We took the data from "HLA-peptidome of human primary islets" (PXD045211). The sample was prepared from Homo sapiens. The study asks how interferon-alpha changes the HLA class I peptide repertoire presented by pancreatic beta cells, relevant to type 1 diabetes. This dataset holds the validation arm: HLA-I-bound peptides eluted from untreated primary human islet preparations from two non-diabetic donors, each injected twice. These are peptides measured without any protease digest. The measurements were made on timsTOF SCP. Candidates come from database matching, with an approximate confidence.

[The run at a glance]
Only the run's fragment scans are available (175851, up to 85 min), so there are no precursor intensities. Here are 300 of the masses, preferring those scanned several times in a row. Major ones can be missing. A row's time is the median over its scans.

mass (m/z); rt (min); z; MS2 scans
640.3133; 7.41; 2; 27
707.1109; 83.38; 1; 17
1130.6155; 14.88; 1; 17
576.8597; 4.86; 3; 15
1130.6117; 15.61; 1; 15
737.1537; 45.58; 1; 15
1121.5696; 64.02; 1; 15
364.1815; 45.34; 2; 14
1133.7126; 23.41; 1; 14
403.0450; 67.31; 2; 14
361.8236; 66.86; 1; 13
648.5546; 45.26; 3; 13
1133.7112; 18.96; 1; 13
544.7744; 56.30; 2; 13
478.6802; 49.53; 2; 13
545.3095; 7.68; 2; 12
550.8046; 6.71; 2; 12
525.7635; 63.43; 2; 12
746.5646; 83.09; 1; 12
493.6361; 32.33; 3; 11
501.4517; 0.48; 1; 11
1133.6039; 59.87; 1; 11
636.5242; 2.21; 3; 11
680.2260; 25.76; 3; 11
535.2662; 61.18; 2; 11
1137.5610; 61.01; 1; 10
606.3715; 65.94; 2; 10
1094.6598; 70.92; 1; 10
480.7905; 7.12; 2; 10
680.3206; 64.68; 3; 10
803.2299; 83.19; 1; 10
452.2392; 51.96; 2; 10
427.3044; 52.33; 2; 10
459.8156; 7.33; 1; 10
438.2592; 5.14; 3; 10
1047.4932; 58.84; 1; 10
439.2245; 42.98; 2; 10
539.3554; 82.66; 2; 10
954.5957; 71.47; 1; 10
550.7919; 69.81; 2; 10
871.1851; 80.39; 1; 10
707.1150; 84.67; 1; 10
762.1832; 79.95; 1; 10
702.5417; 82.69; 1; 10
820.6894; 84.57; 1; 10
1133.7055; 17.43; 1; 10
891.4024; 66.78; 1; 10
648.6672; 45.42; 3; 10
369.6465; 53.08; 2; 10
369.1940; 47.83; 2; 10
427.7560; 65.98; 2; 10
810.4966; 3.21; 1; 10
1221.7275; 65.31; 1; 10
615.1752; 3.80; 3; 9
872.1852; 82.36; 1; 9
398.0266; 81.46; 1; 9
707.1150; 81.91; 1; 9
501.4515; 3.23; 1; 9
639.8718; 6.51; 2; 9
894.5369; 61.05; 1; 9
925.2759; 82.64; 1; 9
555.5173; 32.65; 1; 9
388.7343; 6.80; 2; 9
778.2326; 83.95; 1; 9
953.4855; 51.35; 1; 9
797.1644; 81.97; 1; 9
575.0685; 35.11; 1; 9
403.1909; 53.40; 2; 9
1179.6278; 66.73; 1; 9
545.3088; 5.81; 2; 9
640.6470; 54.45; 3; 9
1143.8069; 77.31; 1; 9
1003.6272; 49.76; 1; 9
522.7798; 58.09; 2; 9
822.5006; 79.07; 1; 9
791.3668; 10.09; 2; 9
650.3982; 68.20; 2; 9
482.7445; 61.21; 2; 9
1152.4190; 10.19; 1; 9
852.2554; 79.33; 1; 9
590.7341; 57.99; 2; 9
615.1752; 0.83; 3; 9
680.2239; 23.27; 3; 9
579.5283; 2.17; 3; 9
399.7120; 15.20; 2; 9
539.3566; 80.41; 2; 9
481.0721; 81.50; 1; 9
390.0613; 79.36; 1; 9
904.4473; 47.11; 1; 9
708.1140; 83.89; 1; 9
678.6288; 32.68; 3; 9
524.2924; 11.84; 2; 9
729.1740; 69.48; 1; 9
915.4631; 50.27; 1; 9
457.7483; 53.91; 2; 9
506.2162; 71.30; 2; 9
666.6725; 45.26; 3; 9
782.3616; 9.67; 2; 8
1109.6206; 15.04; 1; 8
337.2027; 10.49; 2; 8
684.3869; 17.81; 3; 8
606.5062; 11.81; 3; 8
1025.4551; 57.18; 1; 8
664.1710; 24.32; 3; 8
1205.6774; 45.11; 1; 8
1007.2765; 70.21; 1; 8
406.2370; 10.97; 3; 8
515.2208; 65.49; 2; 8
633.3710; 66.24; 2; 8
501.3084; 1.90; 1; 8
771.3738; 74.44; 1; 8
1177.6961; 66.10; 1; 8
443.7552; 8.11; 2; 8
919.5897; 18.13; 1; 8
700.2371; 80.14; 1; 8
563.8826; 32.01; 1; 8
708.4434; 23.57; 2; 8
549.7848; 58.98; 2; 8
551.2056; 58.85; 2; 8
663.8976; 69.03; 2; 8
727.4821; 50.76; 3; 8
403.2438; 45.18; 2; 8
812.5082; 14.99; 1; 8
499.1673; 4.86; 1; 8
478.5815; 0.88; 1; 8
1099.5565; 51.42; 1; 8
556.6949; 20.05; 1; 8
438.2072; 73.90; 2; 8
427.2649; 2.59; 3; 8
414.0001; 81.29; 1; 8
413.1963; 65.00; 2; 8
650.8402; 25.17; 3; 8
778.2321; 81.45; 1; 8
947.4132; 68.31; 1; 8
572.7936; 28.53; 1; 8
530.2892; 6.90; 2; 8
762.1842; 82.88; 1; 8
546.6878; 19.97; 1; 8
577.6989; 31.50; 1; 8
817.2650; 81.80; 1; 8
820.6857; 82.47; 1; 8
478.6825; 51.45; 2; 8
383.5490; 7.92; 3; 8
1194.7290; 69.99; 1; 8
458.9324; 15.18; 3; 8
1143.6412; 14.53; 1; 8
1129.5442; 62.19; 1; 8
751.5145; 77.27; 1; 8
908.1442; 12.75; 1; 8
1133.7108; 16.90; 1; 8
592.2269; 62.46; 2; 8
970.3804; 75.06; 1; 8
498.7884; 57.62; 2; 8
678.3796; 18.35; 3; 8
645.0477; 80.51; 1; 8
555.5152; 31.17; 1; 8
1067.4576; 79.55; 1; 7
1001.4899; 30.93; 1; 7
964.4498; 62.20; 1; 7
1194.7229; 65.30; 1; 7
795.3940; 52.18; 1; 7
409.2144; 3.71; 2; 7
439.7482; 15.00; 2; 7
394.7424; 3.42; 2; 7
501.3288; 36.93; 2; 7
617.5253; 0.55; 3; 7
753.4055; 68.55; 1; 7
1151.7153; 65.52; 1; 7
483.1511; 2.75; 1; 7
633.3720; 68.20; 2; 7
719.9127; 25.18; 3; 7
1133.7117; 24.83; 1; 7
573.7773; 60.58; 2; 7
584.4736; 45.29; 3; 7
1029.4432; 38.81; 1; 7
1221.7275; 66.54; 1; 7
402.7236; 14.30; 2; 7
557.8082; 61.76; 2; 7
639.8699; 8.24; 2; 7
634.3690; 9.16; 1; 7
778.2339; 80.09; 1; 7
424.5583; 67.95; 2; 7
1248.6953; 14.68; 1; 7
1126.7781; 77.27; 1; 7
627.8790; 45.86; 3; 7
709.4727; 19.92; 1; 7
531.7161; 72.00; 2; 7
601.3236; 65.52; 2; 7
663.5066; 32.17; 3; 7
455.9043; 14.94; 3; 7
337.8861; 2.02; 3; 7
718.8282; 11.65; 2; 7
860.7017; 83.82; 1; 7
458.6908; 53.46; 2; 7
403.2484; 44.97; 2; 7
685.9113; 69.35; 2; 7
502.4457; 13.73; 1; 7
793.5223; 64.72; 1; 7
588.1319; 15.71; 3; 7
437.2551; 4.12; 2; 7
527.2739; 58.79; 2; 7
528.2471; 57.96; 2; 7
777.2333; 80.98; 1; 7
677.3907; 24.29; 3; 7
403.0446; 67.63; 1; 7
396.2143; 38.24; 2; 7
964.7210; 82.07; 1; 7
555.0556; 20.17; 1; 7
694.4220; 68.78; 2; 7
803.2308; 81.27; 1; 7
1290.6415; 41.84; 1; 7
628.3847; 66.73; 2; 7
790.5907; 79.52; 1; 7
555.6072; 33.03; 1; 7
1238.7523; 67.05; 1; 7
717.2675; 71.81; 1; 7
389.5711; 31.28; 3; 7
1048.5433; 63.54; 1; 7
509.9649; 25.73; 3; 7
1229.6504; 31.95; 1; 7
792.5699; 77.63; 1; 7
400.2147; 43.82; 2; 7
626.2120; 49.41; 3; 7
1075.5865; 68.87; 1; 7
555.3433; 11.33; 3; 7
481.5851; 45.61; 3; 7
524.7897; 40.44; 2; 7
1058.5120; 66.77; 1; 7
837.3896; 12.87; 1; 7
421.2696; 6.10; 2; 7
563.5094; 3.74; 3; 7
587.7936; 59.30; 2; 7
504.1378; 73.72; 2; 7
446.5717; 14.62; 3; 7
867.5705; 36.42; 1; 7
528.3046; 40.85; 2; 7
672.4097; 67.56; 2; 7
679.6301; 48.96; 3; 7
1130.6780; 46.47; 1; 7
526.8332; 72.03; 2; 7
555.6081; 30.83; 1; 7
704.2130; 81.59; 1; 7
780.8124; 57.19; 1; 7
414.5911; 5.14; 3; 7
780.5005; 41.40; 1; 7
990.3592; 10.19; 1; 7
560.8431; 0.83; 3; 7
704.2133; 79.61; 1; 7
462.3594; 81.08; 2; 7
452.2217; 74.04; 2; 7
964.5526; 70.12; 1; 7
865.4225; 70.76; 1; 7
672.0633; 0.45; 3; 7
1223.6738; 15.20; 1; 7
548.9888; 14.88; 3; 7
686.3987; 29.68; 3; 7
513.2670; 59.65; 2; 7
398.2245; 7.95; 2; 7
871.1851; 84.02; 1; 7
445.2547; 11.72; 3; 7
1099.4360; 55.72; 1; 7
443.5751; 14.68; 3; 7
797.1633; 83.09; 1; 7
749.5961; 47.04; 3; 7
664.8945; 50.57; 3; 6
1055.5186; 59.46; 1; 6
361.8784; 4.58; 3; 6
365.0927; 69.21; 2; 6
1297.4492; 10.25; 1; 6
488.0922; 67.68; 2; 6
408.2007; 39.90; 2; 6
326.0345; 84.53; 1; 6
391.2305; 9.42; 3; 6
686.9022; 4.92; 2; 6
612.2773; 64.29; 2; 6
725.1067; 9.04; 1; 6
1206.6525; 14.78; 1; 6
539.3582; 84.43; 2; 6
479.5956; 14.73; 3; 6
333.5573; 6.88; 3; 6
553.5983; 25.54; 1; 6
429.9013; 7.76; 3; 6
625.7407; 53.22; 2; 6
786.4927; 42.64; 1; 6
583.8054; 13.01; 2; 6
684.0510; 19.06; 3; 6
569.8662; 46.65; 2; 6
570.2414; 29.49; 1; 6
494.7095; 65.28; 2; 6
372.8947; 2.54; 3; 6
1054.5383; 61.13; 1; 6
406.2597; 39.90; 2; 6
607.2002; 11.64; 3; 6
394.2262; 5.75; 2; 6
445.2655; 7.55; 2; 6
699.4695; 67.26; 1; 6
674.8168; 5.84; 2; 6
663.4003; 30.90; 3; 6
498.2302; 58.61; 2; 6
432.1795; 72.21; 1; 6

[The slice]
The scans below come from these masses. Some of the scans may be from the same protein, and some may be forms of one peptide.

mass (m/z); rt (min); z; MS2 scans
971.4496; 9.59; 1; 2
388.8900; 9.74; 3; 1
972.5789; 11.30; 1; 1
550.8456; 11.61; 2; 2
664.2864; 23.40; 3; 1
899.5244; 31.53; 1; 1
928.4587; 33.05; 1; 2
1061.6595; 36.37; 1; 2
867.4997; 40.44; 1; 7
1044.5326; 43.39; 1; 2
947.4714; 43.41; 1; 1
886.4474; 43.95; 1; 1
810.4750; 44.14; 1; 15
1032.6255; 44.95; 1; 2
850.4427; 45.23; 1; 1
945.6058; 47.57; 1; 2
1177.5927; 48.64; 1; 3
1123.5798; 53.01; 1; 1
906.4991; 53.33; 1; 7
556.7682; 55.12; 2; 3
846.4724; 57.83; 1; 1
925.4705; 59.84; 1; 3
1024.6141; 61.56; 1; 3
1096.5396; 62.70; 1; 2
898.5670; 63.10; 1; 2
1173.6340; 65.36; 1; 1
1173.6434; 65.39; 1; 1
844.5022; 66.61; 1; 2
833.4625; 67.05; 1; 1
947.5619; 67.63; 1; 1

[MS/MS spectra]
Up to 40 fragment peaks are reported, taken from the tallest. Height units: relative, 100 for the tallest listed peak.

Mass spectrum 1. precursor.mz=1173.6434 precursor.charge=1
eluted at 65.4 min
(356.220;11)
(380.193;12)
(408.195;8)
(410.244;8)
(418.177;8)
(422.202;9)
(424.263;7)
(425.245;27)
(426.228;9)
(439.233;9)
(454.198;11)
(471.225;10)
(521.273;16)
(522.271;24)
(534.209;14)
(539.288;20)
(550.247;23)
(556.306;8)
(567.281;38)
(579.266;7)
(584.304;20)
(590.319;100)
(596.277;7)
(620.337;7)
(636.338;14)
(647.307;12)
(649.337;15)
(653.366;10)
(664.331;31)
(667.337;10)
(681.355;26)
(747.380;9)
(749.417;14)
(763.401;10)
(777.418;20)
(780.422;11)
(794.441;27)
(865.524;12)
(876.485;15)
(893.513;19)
Hits:
1) ILENNPLVDF [highly likely, 90%]
From: Trafficking protein particle complex subunit 3 (TRAPPC3, O43617)
Annotation: 590.319 -> y5+, 356.220 -> b3+, 584.304 -> b5+, 681.355 -> b6+, 794.441 -> b7+, 893.513 -> b8+, 567.281 -> b5-NH3+, 664.331 -> b6-NH3+, 777.418 -> b7-NH3+, 876.485 -> b8-NH3+, 556.306 -> a5+, 653.366 -> a6+, 865.524 -> a8+, 425.245 -> int(PLVD), 439.233 -> int(NNPL), 471.225 -> int(LENN)

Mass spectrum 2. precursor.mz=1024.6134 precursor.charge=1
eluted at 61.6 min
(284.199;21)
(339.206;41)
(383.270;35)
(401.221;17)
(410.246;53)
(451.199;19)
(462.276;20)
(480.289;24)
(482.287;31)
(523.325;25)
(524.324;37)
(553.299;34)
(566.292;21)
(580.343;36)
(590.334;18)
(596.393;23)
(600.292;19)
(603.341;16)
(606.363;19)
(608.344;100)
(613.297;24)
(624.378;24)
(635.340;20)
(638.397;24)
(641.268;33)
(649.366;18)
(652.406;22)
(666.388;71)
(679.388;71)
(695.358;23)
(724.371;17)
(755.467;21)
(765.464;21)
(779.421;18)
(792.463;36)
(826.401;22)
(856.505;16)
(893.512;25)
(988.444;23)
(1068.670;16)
Hits:
1) APTPIQALTL [almost certain, 99%]
From: ATP-dependent RNA helicase DDX24 (DDX24, Q9GZR7)
Annotation: 755.467 -> y7+, 856.505 -> y8+, 480.289 -> b5+, 608.344 -> b6+, 679.388 -> b7+, 792.463 -> b8+, 893.512 -> b9+, 462.276 -> b5-H2O+, 590.334 -> b6-H2O+, 580.343 -> a6+, 339.206 -> int(PIQ), 410.246 -> int(PIQA), 523.325 -> int(PIQAL), 624.378 -> int(PIQALT)

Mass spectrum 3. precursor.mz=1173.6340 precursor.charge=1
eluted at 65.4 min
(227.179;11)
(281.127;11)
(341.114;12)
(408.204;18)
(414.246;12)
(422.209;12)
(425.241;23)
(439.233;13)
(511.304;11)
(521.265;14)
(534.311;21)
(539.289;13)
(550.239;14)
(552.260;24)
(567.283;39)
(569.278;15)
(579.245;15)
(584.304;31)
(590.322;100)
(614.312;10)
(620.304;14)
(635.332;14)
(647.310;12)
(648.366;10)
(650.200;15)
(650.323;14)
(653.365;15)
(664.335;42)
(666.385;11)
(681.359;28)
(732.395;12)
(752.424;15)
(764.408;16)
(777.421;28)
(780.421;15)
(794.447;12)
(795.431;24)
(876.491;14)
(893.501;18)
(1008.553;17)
Same precursor as scan 1 and at about the same time. Recurring here: that scan's b5+, b6+, b7+, b8+ and y5+.
Hits:
1) ILENNPLVDF [almost certain, 99%]
From: Trafficking protein particle complex subunit 3 (TRAPPC3, O43617)
Annotation: 590.322 -> y5+, 227.179 -> b2+, 584.304 -> b5+, 681.359 -> b6+, 794.447 -> b7+, 893.501 -> b8+, 1008.553 -> b9+, 567.283 -> b5-NH3+, 664.335 -> b6-NH3+, 777.421 -> b7-NH3+, 876.491 -> b8-NH3+, 653.365 -> a6+, 425.241 -> int(PLVD), 439.233 -> int(NNPL)

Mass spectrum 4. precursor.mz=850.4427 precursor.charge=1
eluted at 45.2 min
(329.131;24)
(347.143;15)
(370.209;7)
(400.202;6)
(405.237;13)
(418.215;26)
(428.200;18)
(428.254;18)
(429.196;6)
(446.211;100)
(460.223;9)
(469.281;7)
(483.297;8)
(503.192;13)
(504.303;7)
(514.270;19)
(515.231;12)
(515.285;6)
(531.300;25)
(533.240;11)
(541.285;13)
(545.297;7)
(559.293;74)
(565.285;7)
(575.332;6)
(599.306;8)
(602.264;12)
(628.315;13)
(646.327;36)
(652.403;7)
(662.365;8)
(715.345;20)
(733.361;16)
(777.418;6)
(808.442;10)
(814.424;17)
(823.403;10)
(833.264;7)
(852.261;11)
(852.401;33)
Hits:
1) GMSAVISSV [almost certain, 99%]
From: E3 ubiquitin-protein ligase RNF139 (RNF139, Q8WU17)
Annotation: 405.237 -> y4+, 504.303 -> y5+, 575.332 -> y6+, 662.365 -> y7+, 347.143 -> b4+, 446.211 -> b5+, 559.293 -> b6+, 646.327 -> b7+, 733.361 -> b8+, 329.131 -> b4-H2O+, 428.200 -> b5-H2O+, 541.285 -> b6-H2O+, 628.315 -> b7-H2O+, 715.345 -> b8-H2O+, 418.215 -> a5+, 531.300 -> a6+, 429.196 -> b5-H2O+ M+1

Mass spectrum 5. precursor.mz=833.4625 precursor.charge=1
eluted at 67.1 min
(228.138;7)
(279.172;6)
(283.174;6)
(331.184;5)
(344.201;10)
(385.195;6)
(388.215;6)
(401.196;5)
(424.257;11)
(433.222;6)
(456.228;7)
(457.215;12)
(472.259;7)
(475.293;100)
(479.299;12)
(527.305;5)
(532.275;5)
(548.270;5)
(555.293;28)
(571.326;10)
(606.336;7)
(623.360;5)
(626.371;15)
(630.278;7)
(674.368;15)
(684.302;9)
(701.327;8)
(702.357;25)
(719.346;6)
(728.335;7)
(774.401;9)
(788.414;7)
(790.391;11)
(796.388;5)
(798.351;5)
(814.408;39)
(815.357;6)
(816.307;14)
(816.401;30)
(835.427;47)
Hits:
1) VAGMPVFL [highly likely, 95%]
From: Serine dehydratase-like (SDSL, Q96GA7)
Annotation: 279.172 -> y2+, 475.293 -> y4+, 606.336 -> y5+, 228.138 -> b3+, 456.228 -> b5+, 555.293 -> b6+, 702.357 -> b7+, 527.305 -> a6+, 674.368 -> a7+, 344.201 -> int(PVF), 385.195 -> int(GMPV)

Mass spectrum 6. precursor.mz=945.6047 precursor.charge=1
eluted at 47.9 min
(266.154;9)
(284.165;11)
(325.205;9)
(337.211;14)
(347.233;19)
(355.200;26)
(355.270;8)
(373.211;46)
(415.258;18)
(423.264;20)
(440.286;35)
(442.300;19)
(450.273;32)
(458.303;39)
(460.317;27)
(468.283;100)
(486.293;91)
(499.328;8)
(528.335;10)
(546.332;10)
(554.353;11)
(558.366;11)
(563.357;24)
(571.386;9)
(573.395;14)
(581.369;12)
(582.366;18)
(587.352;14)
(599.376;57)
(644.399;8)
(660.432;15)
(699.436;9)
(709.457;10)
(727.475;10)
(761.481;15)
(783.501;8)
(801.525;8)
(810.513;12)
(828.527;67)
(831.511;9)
Hits:
1) ALTSLLKTV [almost certain, 99%]
From: AP-1 complex subunit gamma-1 (AP1G1, O43747)
Annotation: 347.233 -> y3+, 460.317 -> y4+, 573.395 -> y5+, 660.432 -> y6+, 761.481 -> y7+, 373.211 -> b4+, 486.293 -> b5+, 599.376 -> b6+, 727.475 -> b7+, 828.527 -> b8+, 442.300 -> y4-H2O+, 355.200 -> b4-H2O+, 468.283 -> b5-H2O+, 581.369 -> b6-H2O+, 709.457 -> b7-H2O+, 810.513 -> b8-H2O+, 458.303 -> a5+, 571.386 -> a6+, 355.270 -> int(LLK), 415.258 -> int(LTSL)

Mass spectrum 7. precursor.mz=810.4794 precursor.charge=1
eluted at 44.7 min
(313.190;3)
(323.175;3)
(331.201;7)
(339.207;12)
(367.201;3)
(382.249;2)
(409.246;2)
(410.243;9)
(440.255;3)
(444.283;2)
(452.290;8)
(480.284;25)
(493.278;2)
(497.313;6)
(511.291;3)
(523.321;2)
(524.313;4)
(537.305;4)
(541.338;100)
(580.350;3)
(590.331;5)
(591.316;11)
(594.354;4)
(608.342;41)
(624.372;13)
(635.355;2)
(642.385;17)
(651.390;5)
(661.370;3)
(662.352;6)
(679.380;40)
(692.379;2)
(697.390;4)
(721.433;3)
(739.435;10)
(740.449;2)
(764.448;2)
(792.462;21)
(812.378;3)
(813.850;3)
Against scan 2, this peptide measures about 214.13 Da lighter. The peaks in common include that scan's b5+, b6+ and b7+. Shifted by that mass: that scan's y7+ to 541.338 (y5+ here), y8+ to 642.385 (y6+ here).
Hits:
1) APTPIQAL [almost certain, 99%]
From: ATP-dependent RNA helicase DDX24 (DDX24, Q9GZR7)
Annotation: 331.201 -> y3+, 444.283 -> y4+, 541.338 -> y5+, 642.385 -> y6+, 739.435 -> y7+, 367.201 -> b4+, 480.284 -> b5+, 608.342 -> b6+, 679.380 -> b7+, 313.190 -> y3-H2O+, 524.313 -> y5-NH3+, 624.372 -> y6-H2O+, 721.433 -> y7-H2O+, 590.331 -> b6-H2O+, 591.316 -> b6-NH3+, 661.370 -> b7-H2O+, 662.352 -> b7-NH3+, 339.207 -> a4+, 452.290 -> a5+, 580.350 -> a6+, 651.390 -> a7+, 792.462 -> p-H2O+, 409.246 -> int(PTPI), 410.243 -> int(PIQA), 440.255 -> int(TPIQ), 537.305 -> int(PTPIQ), 740.449 -> y7+ M+1

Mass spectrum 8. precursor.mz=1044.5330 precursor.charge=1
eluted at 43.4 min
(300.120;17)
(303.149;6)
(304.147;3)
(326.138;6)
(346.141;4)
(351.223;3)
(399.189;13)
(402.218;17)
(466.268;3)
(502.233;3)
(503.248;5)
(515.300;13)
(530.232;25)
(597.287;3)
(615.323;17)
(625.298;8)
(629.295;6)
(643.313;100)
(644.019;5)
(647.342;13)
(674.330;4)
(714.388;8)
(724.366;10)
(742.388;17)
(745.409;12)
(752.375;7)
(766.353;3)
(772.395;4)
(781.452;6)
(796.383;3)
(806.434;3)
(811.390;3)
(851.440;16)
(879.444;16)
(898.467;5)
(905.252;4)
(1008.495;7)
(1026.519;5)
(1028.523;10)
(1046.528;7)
Hits:
1) PSDVMLVHF [almost certain, 99%]
From: Ataxin-2-like protein (ATXN2L, Q8WWM7)
Annotation: 303.149 -> y2+, 402.218 -> y3+, 515.300 -> y4+, 745.409 -> y6+, 300.120 -> b3+, 399.189 -> b4+, 530.232 -> b5+, 643.313 -> b6+, 742.388 -> b7+, 879.444 -> b8+, 625.298 -> b6-H2O+, 724.366 -> b7-H2O+, 502.233 -> a5+, 615.323 -> a6+, 714.388 -> a7+, 851.440 -> a8+, 1026.519 -> p-H2O+, 346.141 -> int(DVM)

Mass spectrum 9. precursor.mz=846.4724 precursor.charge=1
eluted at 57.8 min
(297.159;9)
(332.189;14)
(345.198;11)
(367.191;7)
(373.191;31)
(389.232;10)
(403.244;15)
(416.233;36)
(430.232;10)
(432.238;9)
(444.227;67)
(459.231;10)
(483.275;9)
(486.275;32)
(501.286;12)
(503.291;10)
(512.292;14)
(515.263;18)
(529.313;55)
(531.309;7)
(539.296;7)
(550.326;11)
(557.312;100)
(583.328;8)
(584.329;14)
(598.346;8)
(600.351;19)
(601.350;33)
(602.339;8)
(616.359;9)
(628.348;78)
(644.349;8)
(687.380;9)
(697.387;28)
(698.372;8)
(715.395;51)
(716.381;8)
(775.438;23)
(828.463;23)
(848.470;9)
Hits:
1) APGAFIASL [almost certain, 98%]
From: Cap-specific mRNA (nucleoside-2'-O-)-methyltransferase 2 (CMTR2, Q8IYT2)
Annotation: 550.326 -> y5+, 775.438 -> y8+, 297.159 -> b4+, 444.227 -> b5+, 557.312 -> b6+, 628.348 -> b7+, 539.296 -> b6-H2O+, 416.233 -> a5+, 529.313 -> a6+, 600.351 -> a7+, 828.463 -> p-H2O+, 373.191 -> int(PGAF), 486.275 -> int(PGAFI)

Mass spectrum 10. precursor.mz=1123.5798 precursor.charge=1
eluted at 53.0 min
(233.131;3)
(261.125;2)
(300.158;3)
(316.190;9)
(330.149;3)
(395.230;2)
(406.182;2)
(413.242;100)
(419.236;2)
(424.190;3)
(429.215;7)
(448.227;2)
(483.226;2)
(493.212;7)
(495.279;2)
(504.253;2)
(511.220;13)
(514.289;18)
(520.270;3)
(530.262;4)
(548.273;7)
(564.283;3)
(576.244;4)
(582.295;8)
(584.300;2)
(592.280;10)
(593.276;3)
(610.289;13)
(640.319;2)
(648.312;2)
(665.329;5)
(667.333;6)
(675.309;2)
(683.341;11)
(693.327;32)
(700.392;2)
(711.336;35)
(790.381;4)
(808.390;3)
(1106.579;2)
Hits:
1) YPYSVTPPSL [almost certain, 99%]
From: Zinc finger SWIM domain-containing protein 8 (ZSWIM8, A7E2V4)
Annotation: 316.190 -> y3+, 413.242 -> y4+, 514.289 -> y5+, 700.392 -> y7+, 261.125 -> b2+, 424.190 -> b3+, 511.220 -> b4+, 610.289 -> b5+, 711.336 -> b6+, 808.390 -> b7+, 395.230 -> y4-H2O+, 592.280 -> b5-H2O+, 693.327 -> b6-H2O+, 790.381 -> b7-H2O+, 233.131 -> a2+, 483.226 -> a4+, 582.295 -> a5+, 683.341 -> a6+, 548.273 -> int(PYSVT), 593.276 -> b5-H2O+ M+1

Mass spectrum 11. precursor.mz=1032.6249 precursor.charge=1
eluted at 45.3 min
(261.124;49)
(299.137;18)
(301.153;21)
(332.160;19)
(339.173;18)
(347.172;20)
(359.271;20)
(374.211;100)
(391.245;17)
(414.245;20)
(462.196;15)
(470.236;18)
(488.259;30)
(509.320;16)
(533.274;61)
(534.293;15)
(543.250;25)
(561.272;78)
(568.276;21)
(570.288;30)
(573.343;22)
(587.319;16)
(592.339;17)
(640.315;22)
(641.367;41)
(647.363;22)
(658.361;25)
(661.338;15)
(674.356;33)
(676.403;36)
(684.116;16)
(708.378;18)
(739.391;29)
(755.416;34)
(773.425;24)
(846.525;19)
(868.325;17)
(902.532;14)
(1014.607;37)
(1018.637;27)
Hits:
1) SVNPYIVKL [almost certain, 99%]
From: Armadillo-like helical domain-containing protein 3 (ARMH3, Q5T2E6)
Annotation: 359.271 -> y3+, 301.153 -> b3+, 561.272 -> b5+, 674.356 -> b6+, 773.425 -> b7+, 755.416 -> b7-H2O+, 533.274 -> a5+, 1014.607 -> p-H2O+, 374.211 -> int(PYI), 488.259 -> int(NPYI)

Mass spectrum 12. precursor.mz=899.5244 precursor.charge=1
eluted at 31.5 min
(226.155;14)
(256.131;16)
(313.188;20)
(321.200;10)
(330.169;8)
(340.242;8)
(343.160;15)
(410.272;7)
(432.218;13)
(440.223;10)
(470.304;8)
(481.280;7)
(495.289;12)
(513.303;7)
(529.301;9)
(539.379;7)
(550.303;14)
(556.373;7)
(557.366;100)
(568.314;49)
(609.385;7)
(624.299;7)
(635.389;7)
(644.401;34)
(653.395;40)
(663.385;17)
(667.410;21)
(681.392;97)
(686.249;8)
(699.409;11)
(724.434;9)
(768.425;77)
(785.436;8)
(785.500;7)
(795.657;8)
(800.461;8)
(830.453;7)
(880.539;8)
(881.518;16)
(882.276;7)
Hits:
1) SPASPKISL [almost certain, 99%]
From: Ataxin-2-like protein (ATXN2L, Q8WWM7)
Annotation: 557.366 -> y5+, 644.401 -> y6+, 256.131 -> b3+, 343.160 -> b4+, 440.223 -> b5+, 568.314 -> b6+, 681.392 -> b7+, 768.425 -> b8+, 550.303 -> b6-H2O+, 663.385 -> b7-H2O+, 653.395 -> a7+, 881.518 -> p-H2O+, 226.155 -> int(PK), 313.188 -> int(SPK), 481.280 -> int(PASPK)

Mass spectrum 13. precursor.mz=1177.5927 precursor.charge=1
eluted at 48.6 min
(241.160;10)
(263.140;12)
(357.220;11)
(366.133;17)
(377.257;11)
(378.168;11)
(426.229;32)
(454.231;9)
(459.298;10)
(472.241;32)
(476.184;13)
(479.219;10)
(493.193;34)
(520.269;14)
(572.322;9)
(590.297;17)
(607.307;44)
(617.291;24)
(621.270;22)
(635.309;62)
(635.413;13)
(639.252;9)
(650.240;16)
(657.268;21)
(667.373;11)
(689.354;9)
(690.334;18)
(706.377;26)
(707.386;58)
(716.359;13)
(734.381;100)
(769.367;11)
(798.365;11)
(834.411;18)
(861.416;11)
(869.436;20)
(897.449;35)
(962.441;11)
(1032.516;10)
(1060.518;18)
Hits:
1) KLDDYVYYV [almost certain, 99%]
From: E3 ubiquitin-protein ligase RNF139 (RNF139, Q8WU17)
Annotation: 357.220 -> b3+, 472.241 -> b4+, 635.309 -> b5+, 734.381 -> b6+, 897.449 -> b7+, 1060.518 -> b8+, 263.140 -> y2-H2O+, 454.231 -> b4-H2O+, 617.291 -> b5-H2O+, 716.359 -> b6-H2O+, 706.377 -> a6+, 1032.516 -> a8+, 378.168 -> int(DYV), 493.193 -> int(DDYV)

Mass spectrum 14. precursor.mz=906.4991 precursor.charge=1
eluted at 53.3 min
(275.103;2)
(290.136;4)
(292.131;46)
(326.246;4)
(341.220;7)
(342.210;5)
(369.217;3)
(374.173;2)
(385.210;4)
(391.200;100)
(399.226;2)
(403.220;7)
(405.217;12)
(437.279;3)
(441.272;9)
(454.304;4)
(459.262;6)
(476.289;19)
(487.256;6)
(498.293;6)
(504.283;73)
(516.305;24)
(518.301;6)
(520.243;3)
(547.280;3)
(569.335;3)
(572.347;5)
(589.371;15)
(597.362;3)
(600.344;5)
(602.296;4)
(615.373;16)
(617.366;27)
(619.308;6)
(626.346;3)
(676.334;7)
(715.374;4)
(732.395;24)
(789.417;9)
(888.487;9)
Hits:
1) YQVILDGV [almost certain, 99%]
From: Apoptosis inhibitor 5 (API5, Q9BZZ5)
Annotation: 290.136 -> y3+, 403.220 -> y4+, 516.305 -> y5+, 615.373 -> y6+, 292.131 -> b2+, 391.200 -> b3+, 504.283 -> b4+, 617.366 -> b5+, 732.395 -> b6+, 789.417 -> b7+, 385.210 -> y4-H2O+, 498.293 -> y5-H2O+, 597.362 -> y6-H2O+, 487.256 -> b4-NH3+, 600.344 -> b5-NH3+, 715.374 -> b6-NH3+, 476.289 -> a4+, 589.371 -> a5+, 888.487 -> p-H2O+, 326.246 -> int(VIL), 341.220 -> int(QVI), 399.226 -> int(ILDG), 441.272 -> int(VILD), 454.304 -> int(QVIL)

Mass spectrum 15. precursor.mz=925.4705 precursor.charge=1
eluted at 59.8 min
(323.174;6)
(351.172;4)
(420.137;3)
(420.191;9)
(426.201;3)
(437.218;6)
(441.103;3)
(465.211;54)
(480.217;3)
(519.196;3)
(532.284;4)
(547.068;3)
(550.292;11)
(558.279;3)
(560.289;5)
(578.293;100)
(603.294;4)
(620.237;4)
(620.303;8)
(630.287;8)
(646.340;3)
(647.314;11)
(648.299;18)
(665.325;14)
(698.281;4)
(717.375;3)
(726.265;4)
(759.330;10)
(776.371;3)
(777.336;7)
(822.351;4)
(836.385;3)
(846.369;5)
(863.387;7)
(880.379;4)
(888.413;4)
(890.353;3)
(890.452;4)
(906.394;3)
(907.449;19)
Hits:
1) (pyro)-QPAANLSEL [almost certain, 99%]
From: Histone acetyltransferase KAT2A (KAT2A, Q92830)
Annotation: 646.340 -> y6+, 717.375 -> y7+, 465.211 -> b5+, 578.293 -> b6+, 665.325 -> b7+, 558.279 -> y5-NH3+, 560.289 -> b6-H2O+, 647.314 -> b7-H2O+, 648.299 -> b7-NH3+, 777.336 -> b8-NH3+, 437.218 -> a5+, 550.292 -> a6+, 907.449 -> p-H2O+

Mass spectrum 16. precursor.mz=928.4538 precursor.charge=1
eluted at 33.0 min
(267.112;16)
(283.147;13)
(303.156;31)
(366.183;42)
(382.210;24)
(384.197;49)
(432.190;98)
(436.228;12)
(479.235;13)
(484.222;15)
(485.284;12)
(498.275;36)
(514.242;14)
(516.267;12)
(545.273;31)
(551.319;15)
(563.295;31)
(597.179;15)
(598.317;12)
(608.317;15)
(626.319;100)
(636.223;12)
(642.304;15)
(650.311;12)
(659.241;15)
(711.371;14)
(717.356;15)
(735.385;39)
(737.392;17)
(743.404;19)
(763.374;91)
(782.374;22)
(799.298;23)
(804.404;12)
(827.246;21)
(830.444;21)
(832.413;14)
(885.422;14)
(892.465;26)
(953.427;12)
Hits:
1) PNATLEHF [almost certain, 99%]
From: Ceramide synthase 2 (CERS2, Q96G23)
Annotation: 303.156 -> y2+, 432.190 -> y3+, 545.273 -> y4+, 717.356 -> y6+, 283.147 -> b3+, 384.197 -> b4+, 626.319 -> b6+, 763.374 -> b7+, 366.183 -> b4-H2O+, 608.317 -> b6-H2O+, 598.317 -> a6+, 735.385 -> a7+, 267.112 -> int(EH)

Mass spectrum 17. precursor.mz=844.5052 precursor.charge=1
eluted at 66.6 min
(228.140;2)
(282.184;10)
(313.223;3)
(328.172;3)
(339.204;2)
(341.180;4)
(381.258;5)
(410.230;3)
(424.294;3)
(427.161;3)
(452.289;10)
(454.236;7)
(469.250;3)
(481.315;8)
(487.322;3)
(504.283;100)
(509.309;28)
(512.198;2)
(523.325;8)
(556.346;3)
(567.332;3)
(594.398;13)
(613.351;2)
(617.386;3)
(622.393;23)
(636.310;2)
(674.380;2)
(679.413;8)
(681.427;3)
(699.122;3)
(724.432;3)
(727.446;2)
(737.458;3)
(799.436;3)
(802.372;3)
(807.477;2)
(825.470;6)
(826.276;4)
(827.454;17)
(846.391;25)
Hits:
1) VAGLPALGF [almost certain, 99%]
From: Interferon alpha-inducible protein 6 (IFI6, P09912)
Annotation: 504.283 -> y5+, 674.380 -> y7+, 509.309 -> b6+, 622.393 -> b7+, 679.413 -> b8+, 481.315 -> a6+, 594.398 -> a7+, 827.454 -> p-NH3+, 282.184 -> int(LPA), 339.204 -> int(AGLP)

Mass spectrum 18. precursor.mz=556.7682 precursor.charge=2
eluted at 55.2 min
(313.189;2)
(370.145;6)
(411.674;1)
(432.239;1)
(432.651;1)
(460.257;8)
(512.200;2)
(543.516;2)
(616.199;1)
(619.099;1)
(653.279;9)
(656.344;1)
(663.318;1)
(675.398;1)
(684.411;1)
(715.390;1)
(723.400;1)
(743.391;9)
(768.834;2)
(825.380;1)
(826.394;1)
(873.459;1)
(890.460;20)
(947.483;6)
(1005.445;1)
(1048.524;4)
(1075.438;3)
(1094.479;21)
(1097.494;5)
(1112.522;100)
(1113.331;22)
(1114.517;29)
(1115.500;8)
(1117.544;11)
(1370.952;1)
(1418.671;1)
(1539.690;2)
Hits:
1) KPSFPWFGM(ox) [almost certain, 99%]
From: Pantothenate kinase 3 (PANK3, Q9H999)
Annotation: 370.145 -> y3+, 653.279 -> y5+, 313.189 -> b3+, 460.257 -> b4+, 743.391 -> b6+, 890.460 -> b7+, 947.483 -> b8+, 715.390 -> a6+, 1112.522 -> p+

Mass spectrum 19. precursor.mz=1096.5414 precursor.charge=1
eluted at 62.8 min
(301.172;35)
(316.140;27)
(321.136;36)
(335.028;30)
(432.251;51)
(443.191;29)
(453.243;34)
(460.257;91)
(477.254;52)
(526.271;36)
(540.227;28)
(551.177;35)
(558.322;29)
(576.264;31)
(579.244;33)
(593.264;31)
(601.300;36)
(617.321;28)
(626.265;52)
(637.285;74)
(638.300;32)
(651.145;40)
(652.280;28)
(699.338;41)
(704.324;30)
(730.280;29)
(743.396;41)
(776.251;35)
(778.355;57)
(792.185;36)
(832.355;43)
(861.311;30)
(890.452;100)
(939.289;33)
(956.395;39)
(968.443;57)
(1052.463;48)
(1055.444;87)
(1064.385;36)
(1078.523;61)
Relative to scan 18, the neutral mass is about 15.99 Da lighter. Recurring here: scan 18's b4+, b6+ and b7+. Moved by the same mass: scan 18's y5+ to 637.285.
Hits:
1) KPSFPWFGM [almost certain, 99%]
From: Pantothenate kinase 3 (PANK3, Q9H999)
Annotation: 540.227 -> y4+, 637.285 -> y5+, 968.443 -> y8+, 460.257 -> b4+, 743.396 -> b6+, 890.452 -> b7+, 1078.523 -> p-H2O+

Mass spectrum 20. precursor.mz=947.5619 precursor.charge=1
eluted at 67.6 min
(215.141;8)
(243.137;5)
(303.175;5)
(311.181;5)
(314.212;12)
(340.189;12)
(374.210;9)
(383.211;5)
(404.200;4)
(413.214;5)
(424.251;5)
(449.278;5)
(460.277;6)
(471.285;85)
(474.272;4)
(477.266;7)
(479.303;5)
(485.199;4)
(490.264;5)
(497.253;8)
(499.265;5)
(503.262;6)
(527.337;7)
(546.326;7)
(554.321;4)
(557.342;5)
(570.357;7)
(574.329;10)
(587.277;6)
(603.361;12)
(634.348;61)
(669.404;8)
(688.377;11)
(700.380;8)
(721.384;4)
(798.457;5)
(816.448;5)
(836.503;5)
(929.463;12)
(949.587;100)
Hits:
1) TLVYPLEL [highly likely, 95%]
From: Ceramide synthase 2 (CERS2, Q96G23) (or a close relative)
Annotation: 471.285 -> y4+, 634.348 -> y5+, 215.141 -> b2+, 314.212 -> b3+, 477.266 -> b4+, 574.329 -> b5+, 816.448 -> b7+, 243.137 -> y2-H2O+, 669.404 -> b6-H2O+, 798.457 -> b7-H2O+, 449.278 -> a4+, 546.326 -> a5+, 340.189 -> int(PLE), 374.210 -> int(YPL)

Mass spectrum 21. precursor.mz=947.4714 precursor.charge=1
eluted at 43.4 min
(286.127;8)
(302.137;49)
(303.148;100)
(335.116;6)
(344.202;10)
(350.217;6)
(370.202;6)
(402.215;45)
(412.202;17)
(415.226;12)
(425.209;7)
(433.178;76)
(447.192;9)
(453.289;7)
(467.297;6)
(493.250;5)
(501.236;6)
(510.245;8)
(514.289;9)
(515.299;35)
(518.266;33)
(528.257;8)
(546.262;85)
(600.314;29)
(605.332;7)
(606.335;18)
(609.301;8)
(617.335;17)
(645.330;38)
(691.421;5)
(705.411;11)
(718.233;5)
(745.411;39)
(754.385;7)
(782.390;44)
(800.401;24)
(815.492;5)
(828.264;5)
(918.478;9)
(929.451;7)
Against scan 8, this peptide measures about 97.06 Da lighter. Shared peaks include that scan's y2+, y3+, y4+ and y6+. Moved by the same mass: that scan's b5+ to 433.178 (b4+ here), b6+ to 546.262 (b5+ here), b7+ to 645.330 (b6+ here), b8+ to 782.390 (b7+ here).
Hits:
1) SDVMLVHF [almost certain, 99%]
From: Ataxin-2-like protein (ATXN2L, Q8WWM7)
Annotation: 303.148 -> y2+, 402.215 -> y3+, 515.299 -> y4+, 745.411 -> y6+, 302.137 -> b3+, 433.178 -> b4+, 546.262 -> b5+, 645.330 -> b6+, 782.390 -> b7+, 528.257 -> b5-H2O+, 518.266 -> a5+, 617.335 -> a6+, 754.385 -> a7+, 929.451 -> p-H2O+, 344.202 -> int(VML), 350.217 -> int(LVH)

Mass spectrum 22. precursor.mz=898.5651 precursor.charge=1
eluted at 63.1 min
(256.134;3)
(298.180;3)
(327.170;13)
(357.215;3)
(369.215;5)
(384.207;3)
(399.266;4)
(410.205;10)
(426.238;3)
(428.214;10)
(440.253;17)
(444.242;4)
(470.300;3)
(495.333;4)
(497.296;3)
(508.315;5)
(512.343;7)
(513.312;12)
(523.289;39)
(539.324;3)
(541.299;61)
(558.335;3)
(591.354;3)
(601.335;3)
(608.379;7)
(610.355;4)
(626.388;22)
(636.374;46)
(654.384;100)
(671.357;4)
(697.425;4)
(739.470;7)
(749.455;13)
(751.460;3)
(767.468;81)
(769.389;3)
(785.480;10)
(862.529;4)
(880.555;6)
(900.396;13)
Hits:
1) IPSAATLII [almost certain, 98%]
From: Calsyntenin-3 (CLSTN3, Q9BQT9)
Annotation: 785.480 -> y8+, 298.180 -> b3+, 369.215 -> b4+, 440.253 -> b5+, 541.299 -> b6+, 654.384 -> b7+, 767.468 -> b8+, 512.343 -> y5-H2O+, 523.289 -> b6-H2O+, 636.374 -> b7-H2O+, 749.455 -> b8-H2O+, 513.312 -> a6+, 626.388 -> a7+, 739.470 -> a8+, 880.555 -> p-H2O+, 256.134 -> int(PSA), 327.170 -> int(PSAA), 357.215 -> int(AATL), 399.266 -> int(ATLI), 428.214 -> int(PSAAT)

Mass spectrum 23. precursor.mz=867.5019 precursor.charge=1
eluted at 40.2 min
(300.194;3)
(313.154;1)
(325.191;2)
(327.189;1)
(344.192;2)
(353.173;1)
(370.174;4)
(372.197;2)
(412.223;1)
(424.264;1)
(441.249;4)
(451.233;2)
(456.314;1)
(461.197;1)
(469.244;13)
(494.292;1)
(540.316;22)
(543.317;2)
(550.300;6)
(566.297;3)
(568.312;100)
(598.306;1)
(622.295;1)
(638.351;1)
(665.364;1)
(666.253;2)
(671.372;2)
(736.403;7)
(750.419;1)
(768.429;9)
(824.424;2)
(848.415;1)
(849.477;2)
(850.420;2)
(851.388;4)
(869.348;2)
Hits:
1) VPQSGVPAL [highly likely, 85%]
2) VPGAGSVPAI [less likely, 15%]
From: Ataxin-2-like protein (ATXN2L, Q8WWM7)
Annotation under the best match: 300.194 -> y3+, 543.317 -> y6+, 671.372 -> y7+, 768.429 -> y8+, 325.191 -> b3+, 412.223 -> b4+, 469.244 -> b5+, 568.312 -> b6+, 665.364 -> b7+, 736.403 -> b8+, 750.419 -> y8-H2O+, 451.233 -> b5-H2O+, 550.300 -> b6-H2O+, 441.249 -> a5+, 540.316 -> a6+, 313.154 -> int(PQS), 370.174 -> int(PQSG), 566.297 -> int(PQSGVP)

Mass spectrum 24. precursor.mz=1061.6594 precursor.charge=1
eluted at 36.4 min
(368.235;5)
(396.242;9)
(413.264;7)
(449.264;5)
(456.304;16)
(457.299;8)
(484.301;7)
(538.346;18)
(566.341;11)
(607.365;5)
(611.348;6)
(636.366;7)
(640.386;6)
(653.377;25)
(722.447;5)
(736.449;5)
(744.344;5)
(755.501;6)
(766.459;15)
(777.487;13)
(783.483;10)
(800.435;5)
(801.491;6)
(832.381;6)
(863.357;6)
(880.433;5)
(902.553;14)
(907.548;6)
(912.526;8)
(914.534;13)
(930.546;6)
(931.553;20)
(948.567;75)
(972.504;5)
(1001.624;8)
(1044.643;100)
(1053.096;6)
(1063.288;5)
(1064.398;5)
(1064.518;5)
Hits:
1) RQKAVSLFL [highly likely, 95%]
From: Interferon alpha-inducible protein 6 (IFI6, P09912)
Annotation: 777.487 -> y7+, 413.264 -> b3+, 484.301 -> b4+, 783.483 -> b7+, 930.546 -> b8+, 566.341 -> b5-NH3+, 653.377 -> b6-NH3+, 766.459 -> b7-NH3+, 912.526 -> b8-H2O+, 456.304 -> a4+, 902.553 -> a8+, 1044.643 -> p-NH3+

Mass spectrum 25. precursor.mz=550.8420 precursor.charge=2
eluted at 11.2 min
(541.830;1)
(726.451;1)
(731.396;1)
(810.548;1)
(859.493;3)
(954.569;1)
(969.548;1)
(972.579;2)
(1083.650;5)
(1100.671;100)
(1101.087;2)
Hits:
1) KLKEGGLIDK [highly likely, 90%]
From: Histone acetyltransferase KAT2A (KAT2A, Q92830)
Annotation: 731.396 -> y7+, 859.493 -> y8+, 972.579 -> y9+, 726.451 -> b7+, 954.569 -> b9+, 541.830 -> p-H2O++, 1100.671 -> p+

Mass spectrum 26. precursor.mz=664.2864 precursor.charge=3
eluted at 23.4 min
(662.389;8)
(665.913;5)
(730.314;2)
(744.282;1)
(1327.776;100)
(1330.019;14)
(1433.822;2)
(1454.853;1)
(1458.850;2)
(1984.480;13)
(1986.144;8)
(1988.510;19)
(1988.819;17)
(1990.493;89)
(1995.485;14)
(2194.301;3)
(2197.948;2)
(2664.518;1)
Hits: no confident match

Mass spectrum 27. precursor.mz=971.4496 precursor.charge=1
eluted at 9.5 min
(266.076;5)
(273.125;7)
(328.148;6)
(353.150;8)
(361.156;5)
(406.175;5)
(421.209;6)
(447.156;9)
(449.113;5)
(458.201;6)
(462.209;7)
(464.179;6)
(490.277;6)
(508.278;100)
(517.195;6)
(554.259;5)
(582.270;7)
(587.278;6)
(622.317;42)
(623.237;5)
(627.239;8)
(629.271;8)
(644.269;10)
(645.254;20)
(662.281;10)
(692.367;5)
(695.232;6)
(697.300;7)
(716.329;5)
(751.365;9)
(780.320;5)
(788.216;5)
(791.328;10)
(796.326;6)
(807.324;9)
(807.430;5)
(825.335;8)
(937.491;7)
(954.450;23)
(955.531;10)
Hits:
1) GYENPTYK [almost certain, 99%]
From: Amyloid beta precursor like protein 2 (APLP2, Q06481) (or a close relative)
Annotation: 508.278 -> y4+, 622.317 -> y5+, 751.365 -> y6+, 464.179 -> b4+, 662.281 -> b6+, 447.156 -> b4-NH3+, 644.269 -> b6-H2O+, 645.254 -> b6-NH3+

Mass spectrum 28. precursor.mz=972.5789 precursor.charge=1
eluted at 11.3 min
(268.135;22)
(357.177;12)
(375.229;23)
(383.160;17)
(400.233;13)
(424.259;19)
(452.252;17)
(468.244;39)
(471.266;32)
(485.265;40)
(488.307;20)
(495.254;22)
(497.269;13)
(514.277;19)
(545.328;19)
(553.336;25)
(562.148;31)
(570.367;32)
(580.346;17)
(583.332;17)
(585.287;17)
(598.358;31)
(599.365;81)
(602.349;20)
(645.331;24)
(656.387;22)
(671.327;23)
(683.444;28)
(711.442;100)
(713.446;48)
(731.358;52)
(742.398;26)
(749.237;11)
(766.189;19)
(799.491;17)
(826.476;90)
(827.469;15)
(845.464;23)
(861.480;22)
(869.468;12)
Hits:
1) LKEGGLIDK [highly likely, 95%]
From: Histone acetyltransferase KAT2A (KAT2A, Q92830)
Annotation: 375.229 -> y3+, 488.307 -> y4+, 545.328 -> y5+, 602.349 -> y6+, 485.265 -> b5+, 598.358 -> b6+, 711.442 -> b7+, 826.476 -> b8+, 468.244 -> b5-NH3+, 580.346 -> b6-H2O+, 570.367 -> a6+, 683.444 -> a7+, 357.177 -> int(EGGL), 827.469 -> b8+ M+1

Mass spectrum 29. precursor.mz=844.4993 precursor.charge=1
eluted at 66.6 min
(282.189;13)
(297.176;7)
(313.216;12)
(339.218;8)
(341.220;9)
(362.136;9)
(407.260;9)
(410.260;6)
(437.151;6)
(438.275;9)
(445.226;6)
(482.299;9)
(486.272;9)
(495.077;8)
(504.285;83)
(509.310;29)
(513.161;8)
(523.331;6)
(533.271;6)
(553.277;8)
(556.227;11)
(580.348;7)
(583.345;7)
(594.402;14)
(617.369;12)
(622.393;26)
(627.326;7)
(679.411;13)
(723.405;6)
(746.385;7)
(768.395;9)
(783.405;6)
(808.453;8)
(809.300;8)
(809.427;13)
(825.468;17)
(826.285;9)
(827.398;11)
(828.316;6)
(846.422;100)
Same precursor as scan 17 and at about the same time. The peaks in common include scan 17's b6+, b7+, b8+ and y5+.
Hits:
1) VAGLPALGF [almost certain, 99%]
From: Interferon alpha-inducible protein 6 (IFI6, P09912)
Annotation: 504.285 -> y5+, 617.369 -> y6+, 341.220 -> b4+, 438.275 -> b5+, 509.310 -> b6+, 622.393 -> b7+, 679.411 -> b8+, 594.402 -> a7+

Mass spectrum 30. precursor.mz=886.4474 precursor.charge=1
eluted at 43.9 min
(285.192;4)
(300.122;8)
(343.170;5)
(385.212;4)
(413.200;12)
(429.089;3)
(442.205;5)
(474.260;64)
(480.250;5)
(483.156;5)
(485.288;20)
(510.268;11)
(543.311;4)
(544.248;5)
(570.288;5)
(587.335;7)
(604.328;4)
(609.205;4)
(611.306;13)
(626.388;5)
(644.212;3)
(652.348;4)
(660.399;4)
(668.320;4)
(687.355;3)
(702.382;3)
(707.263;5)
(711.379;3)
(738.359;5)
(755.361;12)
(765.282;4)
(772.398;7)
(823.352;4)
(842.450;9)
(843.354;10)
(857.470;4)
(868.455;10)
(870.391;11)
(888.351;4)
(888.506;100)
Hits:
1) SPDLPTGSL [almost certain, 99%]
From: HMG domain-containing protein 3 (HMGXB3, Q12766)
Annotation: 474.260 -> y5+, 587.335 -> y6+, 702.382 -> y7+, 300.122 -> b3+, 413.200 -> b4+, 510.268 -> b5+, 611.306 -> b6+, 668.320 -> b7+, 755.361 -> b8+, 385.212 -> a4+, 868.455 -> p-H2O+

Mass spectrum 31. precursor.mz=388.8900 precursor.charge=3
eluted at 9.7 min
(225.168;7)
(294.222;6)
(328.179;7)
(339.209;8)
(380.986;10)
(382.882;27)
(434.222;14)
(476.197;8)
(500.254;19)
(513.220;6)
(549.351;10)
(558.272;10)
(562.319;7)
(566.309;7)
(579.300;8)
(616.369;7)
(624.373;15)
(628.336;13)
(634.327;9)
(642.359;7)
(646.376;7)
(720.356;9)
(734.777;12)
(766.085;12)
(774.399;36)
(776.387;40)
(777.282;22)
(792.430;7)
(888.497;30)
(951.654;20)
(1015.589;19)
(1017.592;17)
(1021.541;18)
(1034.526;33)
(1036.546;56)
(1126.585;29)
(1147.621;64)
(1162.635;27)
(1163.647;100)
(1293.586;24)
Hits: not identified

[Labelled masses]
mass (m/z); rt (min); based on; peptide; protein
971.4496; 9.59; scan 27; GYENPTYK; APLP2 (or a close relative)
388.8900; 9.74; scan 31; not assigned; -
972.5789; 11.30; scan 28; LKEGGLIDK; KAT2A
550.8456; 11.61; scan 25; KLKEGGLIDK; KAT2A
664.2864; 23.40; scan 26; not assigned; -
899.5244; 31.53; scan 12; SPASPKISL; ATXN2L
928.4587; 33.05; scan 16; PNATLEHF; CERS2
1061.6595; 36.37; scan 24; RQKAVSLFL; IFI6
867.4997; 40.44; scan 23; VPQSGVPAL; ATXN2L
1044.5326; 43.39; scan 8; PSDVMLVHF; ATXN2L
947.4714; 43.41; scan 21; SDVMLVHF; ATXN2L
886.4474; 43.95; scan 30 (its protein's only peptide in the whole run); SPDLPTGSL; HMGXB3 (rests on one peptide)
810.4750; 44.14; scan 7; APTPIQAL; DDX24
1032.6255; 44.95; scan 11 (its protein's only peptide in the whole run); SVNPYIVKL; ARMH3 (rests on one peptide)
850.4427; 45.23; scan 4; GMSAVISSV; RNF139
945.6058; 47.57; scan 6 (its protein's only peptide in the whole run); ALTSLLKTV; AP1G1 (rests on one peptide)
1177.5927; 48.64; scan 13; KLDDYVYYV; RNF139
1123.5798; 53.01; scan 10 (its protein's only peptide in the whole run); YPYSVTPPSL; ZSWIM8 (rests on one peptide)
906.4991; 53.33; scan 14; YQVILDGV; API5
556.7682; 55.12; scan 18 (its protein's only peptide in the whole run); KPSFPWFGM(ox); PANK3 (rests on one peptide)
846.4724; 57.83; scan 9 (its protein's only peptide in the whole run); APGAFIASL; CMTR2 (rests on one peptide)
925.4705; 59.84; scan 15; (pyro)-QPAANLSEL; KAT2A
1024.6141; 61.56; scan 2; APTPIQALTL; DDX24
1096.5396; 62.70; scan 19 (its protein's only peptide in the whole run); KPSFPWFGM; PANK3 (rests on one peptide)
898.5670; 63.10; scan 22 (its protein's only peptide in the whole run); IPSAATLII; CLSTN3 (rests on one peptide)
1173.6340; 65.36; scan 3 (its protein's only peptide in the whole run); ILENNPLVDF; TRAPPC3 (rests on one peptide)
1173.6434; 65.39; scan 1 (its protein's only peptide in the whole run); ILENNPLVDF; TRAPPC3 (rests on one peptide)
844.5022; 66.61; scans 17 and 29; VAGLPALGF; IFI6
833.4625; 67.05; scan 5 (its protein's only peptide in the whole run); VAGMPVFL; SDSL (rests on one peptide)
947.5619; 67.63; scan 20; TLVYPLEL; CERS2 (or a close relative)

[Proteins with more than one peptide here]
- Scans 2 and 7: 2 peptides of ATP-dependent RNA helicase DDX24 (DDX24, Q9GZR7). These scans cover residues 214-223 of its 859 residues.
- Scans 4 and 13: 2 peptides of E3 ubiquitin-protein ligase RNF139 (RNF139, Q8WU17). These scans cover residues 293-301 and 456-464 of its 664 residues.
- Scans 8, 12, 21 and 23: 4 peptides of Ataxin-2-like protein (ATXN2L, Q8WWM7). These scans cover residues 187-195, 493-501 and 1005-1013 of its 1075 residues.
- Scans 15, 25 and 28: 3 peptides of Histone acetyltransferase KAT2A (KAT2A, Q92830). These scans cover residues 138-146 and 828-837 of its 837 residues.
- Scans 16 and 20: 2 peptides of Ceramide synthase 2 (CERS2, Q96G23). These scans cover residues 80-87 and 288-295 of its 380 residues. 1 of the peptides could also come from a close relative.
- Scans 17, 24 and 29: 2 peptides of Interferon alpha-inducible protein 6 (IFI6, P09912). These scans cover residues 2-10 and 53-61 of its 130 residues.